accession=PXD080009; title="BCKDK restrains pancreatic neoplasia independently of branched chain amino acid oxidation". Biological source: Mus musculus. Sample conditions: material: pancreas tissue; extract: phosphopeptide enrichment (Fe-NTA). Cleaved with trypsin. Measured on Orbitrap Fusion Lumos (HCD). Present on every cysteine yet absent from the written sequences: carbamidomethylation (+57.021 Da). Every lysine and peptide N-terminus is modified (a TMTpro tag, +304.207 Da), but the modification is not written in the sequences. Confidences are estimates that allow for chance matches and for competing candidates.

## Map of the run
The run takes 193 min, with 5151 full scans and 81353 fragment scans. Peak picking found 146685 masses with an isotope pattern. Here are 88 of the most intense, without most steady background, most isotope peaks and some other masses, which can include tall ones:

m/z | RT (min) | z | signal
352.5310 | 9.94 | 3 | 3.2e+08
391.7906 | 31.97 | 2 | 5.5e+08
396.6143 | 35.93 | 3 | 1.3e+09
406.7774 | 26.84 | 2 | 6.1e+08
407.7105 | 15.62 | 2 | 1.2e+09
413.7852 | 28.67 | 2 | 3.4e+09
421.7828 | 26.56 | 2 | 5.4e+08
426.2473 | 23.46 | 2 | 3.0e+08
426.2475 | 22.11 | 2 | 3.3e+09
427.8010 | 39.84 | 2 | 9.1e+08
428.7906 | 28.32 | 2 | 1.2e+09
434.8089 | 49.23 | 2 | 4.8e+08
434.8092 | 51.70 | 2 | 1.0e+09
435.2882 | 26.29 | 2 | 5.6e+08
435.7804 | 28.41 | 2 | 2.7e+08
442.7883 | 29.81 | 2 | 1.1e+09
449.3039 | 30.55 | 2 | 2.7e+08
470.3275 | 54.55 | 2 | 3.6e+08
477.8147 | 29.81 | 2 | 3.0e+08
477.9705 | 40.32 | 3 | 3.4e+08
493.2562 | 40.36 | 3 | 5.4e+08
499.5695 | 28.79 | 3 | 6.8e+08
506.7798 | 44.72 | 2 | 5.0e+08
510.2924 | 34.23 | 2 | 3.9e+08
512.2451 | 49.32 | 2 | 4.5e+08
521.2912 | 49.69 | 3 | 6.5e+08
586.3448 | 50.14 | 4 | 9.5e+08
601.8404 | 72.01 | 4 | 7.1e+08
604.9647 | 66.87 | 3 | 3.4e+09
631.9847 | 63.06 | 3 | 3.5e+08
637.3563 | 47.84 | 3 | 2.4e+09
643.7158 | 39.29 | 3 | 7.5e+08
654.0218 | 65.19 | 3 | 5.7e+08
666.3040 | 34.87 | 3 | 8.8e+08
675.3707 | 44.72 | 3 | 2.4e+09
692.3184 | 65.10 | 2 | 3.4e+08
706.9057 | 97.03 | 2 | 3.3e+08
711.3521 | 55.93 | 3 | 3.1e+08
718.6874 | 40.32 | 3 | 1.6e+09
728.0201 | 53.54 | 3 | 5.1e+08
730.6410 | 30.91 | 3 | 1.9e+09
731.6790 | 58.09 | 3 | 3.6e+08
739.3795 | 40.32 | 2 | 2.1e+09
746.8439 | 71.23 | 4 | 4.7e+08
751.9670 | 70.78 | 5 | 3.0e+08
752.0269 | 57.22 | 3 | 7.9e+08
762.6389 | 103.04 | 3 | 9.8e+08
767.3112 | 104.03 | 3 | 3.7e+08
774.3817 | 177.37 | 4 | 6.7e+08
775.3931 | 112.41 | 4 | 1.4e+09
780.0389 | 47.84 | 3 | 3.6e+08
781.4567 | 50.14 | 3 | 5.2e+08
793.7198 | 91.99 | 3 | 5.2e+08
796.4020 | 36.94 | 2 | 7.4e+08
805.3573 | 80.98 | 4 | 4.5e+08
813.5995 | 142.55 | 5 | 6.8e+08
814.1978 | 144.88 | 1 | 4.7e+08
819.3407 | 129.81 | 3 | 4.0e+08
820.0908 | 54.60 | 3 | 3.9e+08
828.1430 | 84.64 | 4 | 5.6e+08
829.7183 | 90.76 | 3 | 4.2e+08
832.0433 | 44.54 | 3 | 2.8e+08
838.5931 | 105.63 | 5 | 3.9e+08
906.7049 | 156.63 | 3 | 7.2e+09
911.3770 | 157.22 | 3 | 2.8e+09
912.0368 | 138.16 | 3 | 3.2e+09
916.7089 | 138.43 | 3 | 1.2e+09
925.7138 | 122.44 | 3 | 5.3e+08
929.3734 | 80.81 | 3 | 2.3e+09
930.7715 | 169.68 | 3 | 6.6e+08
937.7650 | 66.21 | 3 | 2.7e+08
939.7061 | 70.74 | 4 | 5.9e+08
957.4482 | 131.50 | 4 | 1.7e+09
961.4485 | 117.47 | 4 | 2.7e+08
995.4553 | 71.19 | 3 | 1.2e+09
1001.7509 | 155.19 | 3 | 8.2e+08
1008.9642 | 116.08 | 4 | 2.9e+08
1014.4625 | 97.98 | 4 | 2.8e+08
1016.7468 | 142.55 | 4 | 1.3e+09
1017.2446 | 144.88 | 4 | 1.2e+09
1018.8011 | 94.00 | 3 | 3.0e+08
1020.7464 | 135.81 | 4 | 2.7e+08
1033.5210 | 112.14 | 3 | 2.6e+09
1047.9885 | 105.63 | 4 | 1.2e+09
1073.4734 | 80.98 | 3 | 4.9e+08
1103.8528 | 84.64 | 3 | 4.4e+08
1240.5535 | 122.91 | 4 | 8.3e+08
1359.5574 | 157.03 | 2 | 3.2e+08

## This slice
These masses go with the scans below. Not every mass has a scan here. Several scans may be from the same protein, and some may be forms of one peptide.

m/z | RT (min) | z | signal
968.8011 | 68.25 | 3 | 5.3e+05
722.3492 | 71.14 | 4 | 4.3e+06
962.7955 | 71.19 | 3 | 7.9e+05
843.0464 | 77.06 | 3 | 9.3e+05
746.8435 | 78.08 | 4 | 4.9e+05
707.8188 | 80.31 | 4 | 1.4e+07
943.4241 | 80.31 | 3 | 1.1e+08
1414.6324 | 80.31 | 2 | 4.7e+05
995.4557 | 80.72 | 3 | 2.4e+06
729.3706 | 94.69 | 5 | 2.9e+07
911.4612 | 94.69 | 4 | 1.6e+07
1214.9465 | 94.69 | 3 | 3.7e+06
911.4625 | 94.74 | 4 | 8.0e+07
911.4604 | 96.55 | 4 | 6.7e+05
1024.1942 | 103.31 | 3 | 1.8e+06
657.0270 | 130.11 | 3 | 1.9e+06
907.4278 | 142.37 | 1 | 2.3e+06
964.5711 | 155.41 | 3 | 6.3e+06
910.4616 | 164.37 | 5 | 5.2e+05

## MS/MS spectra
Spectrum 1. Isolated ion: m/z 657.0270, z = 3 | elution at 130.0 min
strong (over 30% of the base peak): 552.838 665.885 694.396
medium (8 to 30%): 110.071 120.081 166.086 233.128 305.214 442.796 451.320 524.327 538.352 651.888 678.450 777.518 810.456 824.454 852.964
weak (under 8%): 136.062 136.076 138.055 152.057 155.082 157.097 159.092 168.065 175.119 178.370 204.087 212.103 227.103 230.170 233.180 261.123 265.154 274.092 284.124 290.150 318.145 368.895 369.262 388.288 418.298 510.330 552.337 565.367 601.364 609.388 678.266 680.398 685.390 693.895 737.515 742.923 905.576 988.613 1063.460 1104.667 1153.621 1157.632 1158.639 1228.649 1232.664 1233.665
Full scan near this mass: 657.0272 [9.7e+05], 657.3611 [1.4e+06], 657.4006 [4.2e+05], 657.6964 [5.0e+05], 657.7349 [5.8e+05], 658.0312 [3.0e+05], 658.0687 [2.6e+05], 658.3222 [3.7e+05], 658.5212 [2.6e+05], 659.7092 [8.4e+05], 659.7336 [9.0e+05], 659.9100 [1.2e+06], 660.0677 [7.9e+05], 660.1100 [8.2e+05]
Best candidate: KFYGPEGPYGVF, confident
Fragment ions: 166.09: y1, 265.15: y2, 737.52: b1, 369.26: b1^2+, 442.80: b2^2+, 524.33: b3^2+, 1104.67: b4, 552.84: b4^2+, 601.36: b5^2+, 665.89: b6^2+, 694.40: b7^2+, 742.92: b8^2+, 824.45: b9^2+, 852.96: b10^2+, 685.39: b7-H2O^2+, 155.08: internal GP, 157.10: internal GV, 227.10: internal PE, 233.13: internal PY-CO, 261.12: internal PY, 284.12: internal GPE, 318.15: internal YGP, 120.08: F immonium, 136.08: Y immonium, 305.21: cleaved tag

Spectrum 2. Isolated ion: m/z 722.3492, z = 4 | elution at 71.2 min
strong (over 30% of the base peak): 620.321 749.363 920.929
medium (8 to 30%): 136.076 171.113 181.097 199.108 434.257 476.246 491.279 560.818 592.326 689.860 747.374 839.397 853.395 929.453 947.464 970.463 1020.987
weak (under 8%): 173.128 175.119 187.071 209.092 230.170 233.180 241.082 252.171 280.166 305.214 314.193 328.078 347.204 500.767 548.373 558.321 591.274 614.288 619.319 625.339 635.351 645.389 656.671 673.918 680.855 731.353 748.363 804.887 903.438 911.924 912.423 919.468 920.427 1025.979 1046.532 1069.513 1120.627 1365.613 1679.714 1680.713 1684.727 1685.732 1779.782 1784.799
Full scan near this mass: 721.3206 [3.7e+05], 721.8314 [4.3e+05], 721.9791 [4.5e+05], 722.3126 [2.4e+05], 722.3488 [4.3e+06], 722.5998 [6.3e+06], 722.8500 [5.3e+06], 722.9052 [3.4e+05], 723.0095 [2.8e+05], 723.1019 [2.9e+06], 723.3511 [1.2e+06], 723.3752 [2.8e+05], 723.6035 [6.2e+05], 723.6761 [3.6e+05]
Best candidate: EGEEPTVYS(-h2o)DDEEPKDETAR, probable
Fragment ions: 175.12: y1, 347.20: y3, 476.25: y4, 591.27: y5, 1120.63: y7, 560.82: y7^2+, 625.34: y8^2+, 689.86: y9^2+, 747.37: y10^2+, 804.89: y11^2+, 839.40: y12^2+, 920.93: y13^2+, 614.29: y13^3+, 970.46: y14^2+, 1020.99: y15^2+, 1069.51: y16^2+, 434.26: b1, 491.28: b2, 620.32: b3, 749.36: b4, 947.46: b6, 1046.53: b7, 680.86: y9-H2O^2+, 911.92: y13-H2O^2+, 912.42: y13-NH3^2+, 731.35: b4-H2O, 929.45: b6-H2O, 592.33: a3, 919.47: a6, 171.11: internal PT-CO, 181.10: internal PT-H2O, 187.07: internal GE, 199.11: internal PT, 645.39: internal PKD, 136.08: Y immonium, 305.21: cleaved tag

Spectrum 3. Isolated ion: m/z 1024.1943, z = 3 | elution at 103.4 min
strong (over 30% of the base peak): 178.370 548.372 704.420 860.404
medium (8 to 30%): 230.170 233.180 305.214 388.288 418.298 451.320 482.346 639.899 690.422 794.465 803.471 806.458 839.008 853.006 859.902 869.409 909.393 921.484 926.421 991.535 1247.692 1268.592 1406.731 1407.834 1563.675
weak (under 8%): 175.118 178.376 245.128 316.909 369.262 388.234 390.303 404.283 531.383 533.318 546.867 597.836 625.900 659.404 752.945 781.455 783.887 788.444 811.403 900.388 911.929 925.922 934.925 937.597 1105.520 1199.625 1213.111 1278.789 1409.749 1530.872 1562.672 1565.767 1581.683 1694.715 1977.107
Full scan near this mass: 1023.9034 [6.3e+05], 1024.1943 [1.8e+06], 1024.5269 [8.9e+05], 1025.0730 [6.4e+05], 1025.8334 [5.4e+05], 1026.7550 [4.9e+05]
Best candidate: LLKEGEEPTVYS(ph)DDEEPK, confident
Fragment ions: 451.32: y1, 548.37: y2, 806.46: y4, 921.48: y5, 418.30: b1, 531.38: b2, 482.35: b3^2+, 546.87: b4^2+, 1278.79: b6, 639.90: b6^2+, 1407.83: b7, 704.42: b7^2+, 752.95: b8^2+, 803.47: b9^2+, 853.01: b10^2+, 659.40: y3-H2O, 788.44: y4-H2O, 1268.59: y8-H3PO4, 1565.77: y11-H3PO4, 794.47: b9-H2O^2+, 1213.11: b16-H3PO4^2+, 390.30: a1, 991.54: prec-H3PO4^3+, 305.21: cleaved tag

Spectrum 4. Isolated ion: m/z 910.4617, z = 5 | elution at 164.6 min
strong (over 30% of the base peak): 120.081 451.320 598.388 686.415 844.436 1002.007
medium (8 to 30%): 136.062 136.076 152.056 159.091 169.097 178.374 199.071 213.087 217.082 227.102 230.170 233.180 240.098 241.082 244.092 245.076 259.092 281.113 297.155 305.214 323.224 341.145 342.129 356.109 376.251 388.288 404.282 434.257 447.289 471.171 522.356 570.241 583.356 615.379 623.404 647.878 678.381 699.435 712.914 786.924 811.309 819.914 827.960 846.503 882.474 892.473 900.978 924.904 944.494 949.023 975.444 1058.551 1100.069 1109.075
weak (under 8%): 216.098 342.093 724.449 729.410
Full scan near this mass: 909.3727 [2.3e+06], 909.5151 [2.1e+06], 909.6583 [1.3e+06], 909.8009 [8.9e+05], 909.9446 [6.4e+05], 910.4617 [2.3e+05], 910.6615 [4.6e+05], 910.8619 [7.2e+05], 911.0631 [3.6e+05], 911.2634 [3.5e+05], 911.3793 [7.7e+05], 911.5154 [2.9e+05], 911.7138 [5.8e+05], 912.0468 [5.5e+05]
Best candidate: EALKDEYDDLSDLTPAQQETLSDWDSQFTFK, confident
Fragment ions: 451.32: y1, 598.39: y2, 699.44: y3, 846.50: y4, 434.26: b1, 583.36: b5^2+, 647.88: b6^2+, 729.41: b7^2+, 786.92: b8^2+, 844.44: b9^2+, 900.98: b10^2+, 944.49: b11^2+, 1002.01: b12^2+, 1058.55: b13^2+, 1109.08: b14^2+, 892.47: b10-NH3^2+, 1100.07: b14-H2O^2+, 169.10: internal PA, 216.10: internal SQ, 217.08: internal DE-CO, 245.08: internal DE, 297.16: internal PAQ, 120.08: F immonium, 136.08: Y immonium, 159.09: W immonium, 305.21: cleaved tag

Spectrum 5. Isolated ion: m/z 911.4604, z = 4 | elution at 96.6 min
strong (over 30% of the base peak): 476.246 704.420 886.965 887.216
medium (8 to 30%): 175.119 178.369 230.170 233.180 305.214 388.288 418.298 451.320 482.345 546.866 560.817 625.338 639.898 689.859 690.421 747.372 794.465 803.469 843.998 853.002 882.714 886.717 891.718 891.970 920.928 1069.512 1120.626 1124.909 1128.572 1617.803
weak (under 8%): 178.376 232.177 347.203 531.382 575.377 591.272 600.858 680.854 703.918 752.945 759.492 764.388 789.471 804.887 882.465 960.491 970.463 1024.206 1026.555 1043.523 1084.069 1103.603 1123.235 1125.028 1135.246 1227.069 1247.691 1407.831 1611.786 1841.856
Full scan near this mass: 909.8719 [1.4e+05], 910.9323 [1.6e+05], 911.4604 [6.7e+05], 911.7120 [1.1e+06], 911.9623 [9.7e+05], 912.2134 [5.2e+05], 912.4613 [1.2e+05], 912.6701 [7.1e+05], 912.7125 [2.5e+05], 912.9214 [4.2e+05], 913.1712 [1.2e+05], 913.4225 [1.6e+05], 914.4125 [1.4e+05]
Against scan 3, this peptide measures about 572.25 Da heavier. Recurring here: scan 3's b3^2+, b4^2+, b6^2+, b7, b7^2+, b8^2+, b9^2+ and b10^2+. Shifted by that mass: that scan's y2 to 1120.63 (y7 here).
Best candidate: LLKEGEEPTVYS(ph)DDEEPKDETAR, confident
Fragment ions: 175.12: y1, 347.20: y3, 476.25: y4, 591.27: y5, 1120.63: y7, 560.82: y7^2+, 625.34: y8^2+, 689.86: y9^2+, 747.37: y10^2+, 804.89: y11^2+, 418.30: b1, 531.38: b2, 482.35: b3^2+, 546.87: b4^2+, 575.38: b5^2+, 639.90: b6^2+, 1407.83: b7, 704.42: b7^2+, 752.95: b8^2+, 803.47: b9^2+, 853.00: b10^2+, 1103.60: y7-NH3, 680.85: y9-H2O^2+, 920.93: y13-H3PO4^2+, 970.46: y14-H3PO4^2+, 1069.51: y16-H3PO4^2+, 1227.07: y19-H3PO4^2+, 794.47: b9-H2O^2+, 844.00: b10-H2O^2+, 1026.56: b13-H3PO4^2+, 1084.07: b14-H3PO4^2+, 886.97: prec-H3PO4^4+, 305.21: cleaved tag, 887.22: prec-H3PO4^4+ isotope

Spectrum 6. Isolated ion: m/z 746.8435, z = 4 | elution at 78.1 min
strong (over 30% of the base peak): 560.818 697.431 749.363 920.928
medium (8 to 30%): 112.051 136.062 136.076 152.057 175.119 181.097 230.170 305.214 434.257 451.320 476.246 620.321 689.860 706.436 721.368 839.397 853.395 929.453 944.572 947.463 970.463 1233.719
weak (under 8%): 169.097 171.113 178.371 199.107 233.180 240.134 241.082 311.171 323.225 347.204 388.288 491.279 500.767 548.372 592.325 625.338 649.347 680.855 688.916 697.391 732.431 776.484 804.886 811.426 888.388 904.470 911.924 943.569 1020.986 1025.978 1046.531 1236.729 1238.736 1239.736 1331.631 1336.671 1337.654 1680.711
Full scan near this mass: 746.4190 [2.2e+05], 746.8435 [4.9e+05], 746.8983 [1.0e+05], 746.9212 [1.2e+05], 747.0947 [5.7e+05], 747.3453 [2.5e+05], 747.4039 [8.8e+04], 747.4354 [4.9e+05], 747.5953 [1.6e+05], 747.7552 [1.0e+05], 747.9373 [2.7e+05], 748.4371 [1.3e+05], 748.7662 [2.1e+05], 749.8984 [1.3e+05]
Compared with scan 5, this peptide measures about 658.47 Da lighter. Recurring here: scan 5's y1, y3, y4, y7^2+, y8^2+, y9^2+ and y11^2+. Shifted by that mass: scan 5's b7 to 749.36 (b4 here).
Best candidate: EGEEPTVYS(ph)DDEEPKDETAR, confident
Fragment ions: 175.12: y1, 347.20: y3, 476.25: y4, 560.82: y7^2+, 625.34: y8^2+, 689.86: y9^2+, 804.89: y11^2+, 888.39: y12^2+, 434.26: b1, 491.28: b2, 620.32: b3, 749.36: b4, 947.46: b6, 1046.53: b7, 680.86: y9-H2O^2+, 839.40: y12-H3PO4^2+, 920.93: y13-H3PO4^2+, 970.46: y14-H3PO4^2+, 1020.99: y15-H3PO4^2+, 929.45: b6-H2O, 592.33: a3, 721.37: a4, 171.11: internal PT-CO, 181.10: internal PT-H2O, 199.11: internal PT, 136.08: Y immonium, 305.21: cleaved tag

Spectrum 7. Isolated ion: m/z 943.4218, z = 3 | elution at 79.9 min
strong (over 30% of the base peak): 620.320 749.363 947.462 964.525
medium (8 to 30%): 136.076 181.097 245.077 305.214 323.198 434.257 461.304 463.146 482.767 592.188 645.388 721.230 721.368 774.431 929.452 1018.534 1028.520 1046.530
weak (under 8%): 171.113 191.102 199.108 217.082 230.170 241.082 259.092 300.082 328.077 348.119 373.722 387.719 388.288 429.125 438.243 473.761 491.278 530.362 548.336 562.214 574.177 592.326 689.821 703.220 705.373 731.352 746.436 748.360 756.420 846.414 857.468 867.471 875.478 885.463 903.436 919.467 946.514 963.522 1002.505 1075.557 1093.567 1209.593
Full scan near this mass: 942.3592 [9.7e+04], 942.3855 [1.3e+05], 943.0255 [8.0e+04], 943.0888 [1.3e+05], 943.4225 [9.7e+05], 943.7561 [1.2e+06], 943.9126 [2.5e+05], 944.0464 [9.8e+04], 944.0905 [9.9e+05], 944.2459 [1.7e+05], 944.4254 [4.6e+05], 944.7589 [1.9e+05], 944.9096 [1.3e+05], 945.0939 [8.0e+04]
Against scan 6, this peptide measures about 156.10 Da lighter. Shared peaks include that scan's b1, b2, b3, b4, b6 and b7. Shifted by that mass, divided by the ion's charge: scan 6's y3 to 191.10 (y2 here), y7^2+ to 482.77 (y6^2+ here).
Best candidate: EGEEPTVYS(ph)DDEEPKDETA, confident
Fragment ions: 191.10: y2, 867.47: y5, 964.53: y6, 482.77: y6^2+, 1093.57: y7, 434.26: b1, 491.28: b2, 620.32: b3, 749.36: b4, 846.41: b5, 947.46: b6, 1046.53: b7, 1209.59: b8, 946.51: y6-H2O, 473.76: y6-H2O^2+, 1075.56: y7-H2O, 731.35: b4-H2O, 929.45: b6-H2O, 1028.52: b7-H2O, 592.33: a3, 721.37: a4, 919.47: a6, 1018.53: a7, 171.11: internal PT-CO, 181.10: internal PT-H2O, 199.11: internal PT, 217.08: internal DE-CO, 241.08: internal EE-H2O, 245.08: internal DE, 259.09: internal EE, 530.36: internal PK, 548.34: internal KD, 645.39: internal PKD, 774.43: internal EPKD, 875.48: internal PKDET, 136.08: Y immonium, 305.21: cleaved tag

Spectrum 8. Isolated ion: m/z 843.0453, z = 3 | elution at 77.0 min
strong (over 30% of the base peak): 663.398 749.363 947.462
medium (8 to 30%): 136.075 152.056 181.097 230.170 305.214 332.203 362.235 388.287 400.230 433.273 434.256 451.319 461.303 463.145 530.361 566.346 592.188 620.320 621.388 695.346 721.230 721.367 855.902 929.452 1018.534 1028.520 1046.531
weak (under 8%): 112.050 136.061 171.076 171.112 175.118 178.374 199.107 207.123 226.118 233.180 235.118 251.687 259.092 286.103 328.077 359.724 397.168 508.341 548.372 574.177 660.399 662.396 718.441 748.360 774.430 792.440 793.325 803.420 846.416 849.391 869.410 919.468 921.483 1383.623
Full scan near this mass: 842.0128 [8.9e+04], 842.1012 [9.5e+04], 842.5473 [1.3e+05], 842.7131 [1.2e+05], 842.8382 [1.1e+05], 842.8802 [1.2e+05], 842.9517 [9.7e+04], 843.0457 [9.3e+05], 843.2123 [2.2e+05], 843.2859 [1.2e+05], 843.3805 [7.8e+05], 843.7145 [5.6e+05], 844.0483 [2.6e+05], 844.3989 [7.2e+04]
Compared with scan 7, the neutral mass is about 301.13 Da lighter. The peaks in common include that scan's b1, b3, b4, b5, b6 and b7. Moved by the same mass, divided by the ion's charge: scan 7's y5 to 566.35 (y2 here), y6 to 663.40 (y3 here), y6^2+ to 332.20 (y3^2+ here), y7 to 792.44 (y4 here).
Best candidate: EGEEPTVYS(ph)DDEEPKD, confident
Fragment ions: 566.35: y2, 663.40: y3, 332.20: y3^2+, 792.44: y4, 921.48: y5, 434.26: b1, 620.32: b3, 749.36: b4, 846.42: b5, 947.46: b6, 1046.53: b7, 774.43: y4-H2O, 1383.62: y9-H3PO4, 929.45: b6-H2O, 1028.52: b7-H2O, 721.37: a4, 919.47: a6, 1018.53: a7, 171.11: internal PT-CO, 181.10: internal PT-H2O, 199.11: internal PT, 259.09: internal EE, 530.36: internal PK, 136.08: Y immonium, 305.21: cleaved tag

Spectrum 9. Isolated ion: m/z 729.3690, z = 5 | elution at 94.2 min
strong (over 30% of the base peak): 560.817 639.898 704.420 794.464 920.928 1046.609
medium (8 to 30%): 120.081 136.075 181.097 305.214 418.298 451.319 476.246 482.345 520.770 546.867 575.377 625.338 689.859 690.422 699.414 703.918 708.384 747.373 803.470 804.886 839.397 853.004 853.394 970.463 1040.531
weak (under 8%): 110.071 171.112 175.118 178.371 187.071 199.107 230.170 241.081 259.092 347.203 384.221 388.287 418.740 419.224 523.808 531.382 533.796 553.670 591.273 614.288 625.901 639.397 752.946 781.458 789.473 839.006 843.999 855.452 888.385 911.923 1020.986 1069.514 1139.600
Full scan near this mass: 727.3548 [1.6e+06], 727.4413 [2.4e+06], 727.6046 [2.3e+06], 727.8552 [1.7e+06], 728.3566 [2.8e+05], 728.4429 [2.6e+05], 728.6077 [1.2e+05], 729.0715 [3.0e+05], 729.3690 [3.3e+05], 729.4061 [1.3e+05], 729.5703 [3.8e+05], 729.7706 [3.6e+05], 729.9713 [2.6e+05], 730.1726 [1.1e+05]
The same neutral mass as scan 5, in a different charge state, but 2 min earlier. Recurring here: that scan's y3, y4, y5, y7^2+, y8^2+, y9^2+, y10^2+ and y11^2+.
Best candidate: LLKEGEEPTVYS(ph)DDEEPKDETAR, confident
Fragment ions: 175.12: y1, 347.20: y3, 476.25: y4, 591.27: y5, 560.82: y7^2+, 625.34: y8^2+, 689.86: y9^2+, 747.37: y10^2+, 804.89: y11^2+, 888.39: y12^2+, 418.30: b1, 531.38: b2, 482.35: b3^2+, 546.87: b4^2+, 575.38: b5^2+, 639.90: b6^2+, 704.42: b7^2+, 752.95: b8^2+, 803.47: b9^2+, 853.00: b10^2+, 839.40: y12-H3PO4^2+, 920.93: y13-H3PO4^2+, 970.46: y14-H3PO4^2+, 1020.99: y15-H3PO4^2+, 1069.51: y16-H3PO4^2+, 794.46: b9-H2O^2+, 844.00: b10-H2O^2+, 171.11: internal PT-CO, 181.10: internal PT-H2O, 187.07: internal EG, 199.11: internal PT, 241.08: internal EE-H2O, 259.09: internal EE, 136.08: Y immonium, 305.21: cleaved tag
Probable second peptide in the scan: ASGTSFNAVPLHPNTVLR (3+, m/z 729.07): 699.41: y6, 708.38: b5, 855.45: b6, 1040.53: b8, 1046.61: y9, 1139.60: b9

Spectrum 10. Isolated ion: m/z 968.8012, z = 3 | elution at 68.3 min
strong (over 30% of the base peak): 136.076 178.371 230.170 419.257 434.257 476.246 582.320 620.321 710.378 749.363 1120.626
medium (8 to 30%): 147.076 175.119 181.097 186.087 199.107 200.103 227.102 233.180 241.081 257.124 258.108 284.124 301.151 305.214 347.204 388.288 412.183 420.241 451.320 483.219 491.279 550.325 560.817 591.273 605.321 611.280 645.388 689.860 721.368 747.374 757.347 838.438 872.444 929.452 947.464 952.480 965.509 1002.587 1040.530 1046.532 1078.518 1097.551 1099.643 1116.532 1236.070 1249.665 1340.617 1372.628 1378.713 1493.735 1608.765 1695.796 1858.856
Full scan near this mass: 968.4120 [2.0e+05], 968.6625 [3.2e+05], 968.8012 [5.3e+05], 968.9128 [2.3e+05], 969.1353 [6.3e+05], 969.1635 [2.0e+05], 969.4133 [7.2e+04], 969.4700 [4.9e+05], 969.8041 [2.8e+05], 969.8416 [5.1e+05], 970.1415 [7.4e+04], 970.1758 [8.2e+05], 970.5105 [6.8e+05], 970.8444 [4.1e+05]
Against scan 2, this peptide measures about 18.01 Da heavier. The peaks in common include that scan's y1, y3, y4, y5, y7, y7^2+, y9^2+ and y10^2+. Shifted by that mass, divided by the ion's charge: scan 2's y16^2+ to 1078.52.
Best candidate: EGEEPTVYSDDEEPKDETAR, confident
Fragment ions: 175.12: y1, 347.20: y3, 476.25: y4, 591.27: y5, 1120.63: y7, 560.82: y7^2+, 1249.67: y8, 1378.71: y9, 689.86: y9^2+, 1493.74: y10, 747.37: y10^2+, 1608.77: y11, 1695.80: y12, 1858.86: y13, 1078.52: y16^2+, 1236.07: y19^2+, 434.26: b1, 491.28: b2, 620.32: b3, 749.36: b4, 947.46: b6, 1046.53: b7, 929.45: b6-H2O, 721.37: a4, 181.10: internal PT-H2O, 199.11: internal PT, 227.10: internal EP, 645.39: internal PKD, 136.08: Y immonium, 305.21: cleaved tag

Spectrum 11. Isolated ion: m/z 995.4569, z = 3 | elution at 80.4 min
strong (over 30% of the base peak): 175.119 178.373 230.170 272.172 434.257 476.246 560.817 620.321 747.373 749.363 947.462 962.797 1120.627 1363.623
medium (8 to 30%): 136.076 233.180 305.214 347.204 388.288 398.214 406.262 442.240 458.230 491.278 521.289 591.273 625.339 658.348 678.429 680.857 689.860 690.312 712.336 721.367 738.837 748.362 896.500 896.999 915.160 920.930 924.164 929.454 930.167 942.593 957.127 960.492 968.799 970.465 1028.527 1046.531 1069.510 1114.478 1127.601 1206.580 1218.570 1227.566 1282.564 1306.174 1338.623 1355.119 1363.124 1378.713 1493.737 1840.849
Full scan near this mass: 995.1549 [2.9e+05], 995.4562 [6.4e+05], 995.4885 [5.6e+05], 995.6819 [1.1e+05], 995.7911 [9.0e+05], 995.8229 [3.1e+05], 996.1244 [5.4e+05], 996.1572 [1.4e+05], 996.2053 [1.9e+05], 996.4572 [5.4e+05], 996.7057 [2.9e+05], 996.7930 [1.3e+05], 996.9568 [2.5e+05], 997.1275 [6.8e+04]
The same neutral mass as scan 6, at another charge, but 2 min later. The peaks in common include that scan's b6, b7, y1, y3, y4, y7^2+, y8^2+ and y9^2+.
Best candidate: EGEEPTVYS(ph)DDEEPKDETAR, confident
Fragment ions: 175.12: y1, 347.20: y3, 476.25: y4, 591.27: y5, 1120.63: y7, 560.82: y7^2+, 625.34: y8^2+, 1378.71: y9, 689.86: y9^2+, 1493.74: y10, 747.37: y10^2+, 434.26: b1, 491.28: b2, 620.32: b3, 749.36: b4, 947.46: b6, 1046.53: b7, 458.23: y4-H2O, 680.86: y9-H2O^2+, 1840.85: y13-H3PO4, 920.93: y13-H3PO4^2+, 970.47: y14-H3PO4^2+, 1069.51: y16-H3PO4^2+, 929.45: b6-H2O, 1028.53: b7-H2O, 406.26: a1, 721.37: a4, 962.80: prec-H3PO4^3+, 136.08: Y immonium, 305.21: cleaved tag

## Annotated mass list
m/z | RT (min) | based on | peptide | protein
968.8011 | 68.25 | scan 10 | EGEEPTVYSDDEEPKDETAR | Pgrmc1
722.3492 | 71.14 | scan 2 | EGEEPTVYS(-h2o)DDEEPKDETAR | Pgrmc1
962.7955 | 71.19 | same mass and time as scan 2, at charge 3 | EGEEPTVYS(-h2o)DDEEPKDETAR | Pgrmc1
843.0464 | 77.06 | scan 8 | EGEEPTVYS(ph)DDEEPKD | Pgrmc1
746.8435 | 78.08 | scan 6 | EGEEPTVYS(ph)DDEEPKDETAR | Pgrmc1
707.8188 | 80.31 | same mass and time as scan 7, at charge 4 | EGEEPTVYS(ph)DDEEPKDETA | Pgrmc1
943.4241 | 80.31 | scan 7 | EGEEPTVYS(ph)DDEEPKDETA | Pgrmc1
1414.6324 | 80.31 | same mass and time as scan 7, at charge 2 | EGEEPTVYS(ph)DDEEPKDETA | Pgrmc1
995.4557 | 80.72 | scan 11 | EGEEPTVYS(ph)DDEEPKDETAR | Pgrmc1
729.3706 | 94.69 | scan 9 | LLKEGEEPTVYS(ph)DDEEPKDETAR | Pgrmc1
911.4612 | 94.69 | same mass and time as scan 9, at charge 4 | LLKEGEEPTVYS(ph)DDEEPKDETAR | Pgrmc1
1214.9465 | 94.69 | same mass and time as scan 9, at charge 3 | LLKEGEEPTVYS(ph)DDEEPKDETAR | Pgrmc1
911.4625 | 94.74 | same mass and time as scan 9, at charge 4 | LLKEGEEPTVYS(ph)DDEEPKDETAR | Pgrmc1
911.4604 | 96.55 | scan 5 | LLKEGEEPTVYS(ph)DDEEPKDETAR | Pgrmc1
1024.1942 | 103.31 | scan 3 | LLKEGEEPTVYS(ph)DDEEPK | Pgrmc1
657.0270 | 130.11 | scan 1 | KFYGPEGPYGVF | Pgrmc1
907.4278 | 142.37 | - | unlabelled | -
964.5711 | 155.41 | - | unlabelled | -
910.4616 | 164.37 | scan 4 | EALKDEYDDLSDLTPAQQETLSDWDSQFTFK | Pgrmc1

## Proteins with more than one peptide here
- Scans 1, 2, 3, 4, 5, 6, 7, 8, 9, 10 and 11: 7 peptides of Membrane-associated progesterone receptor component 1 (Pgrmc1, O55022). These scans cover residues 105-116, 133-163 and 170-192 of its 195 residues.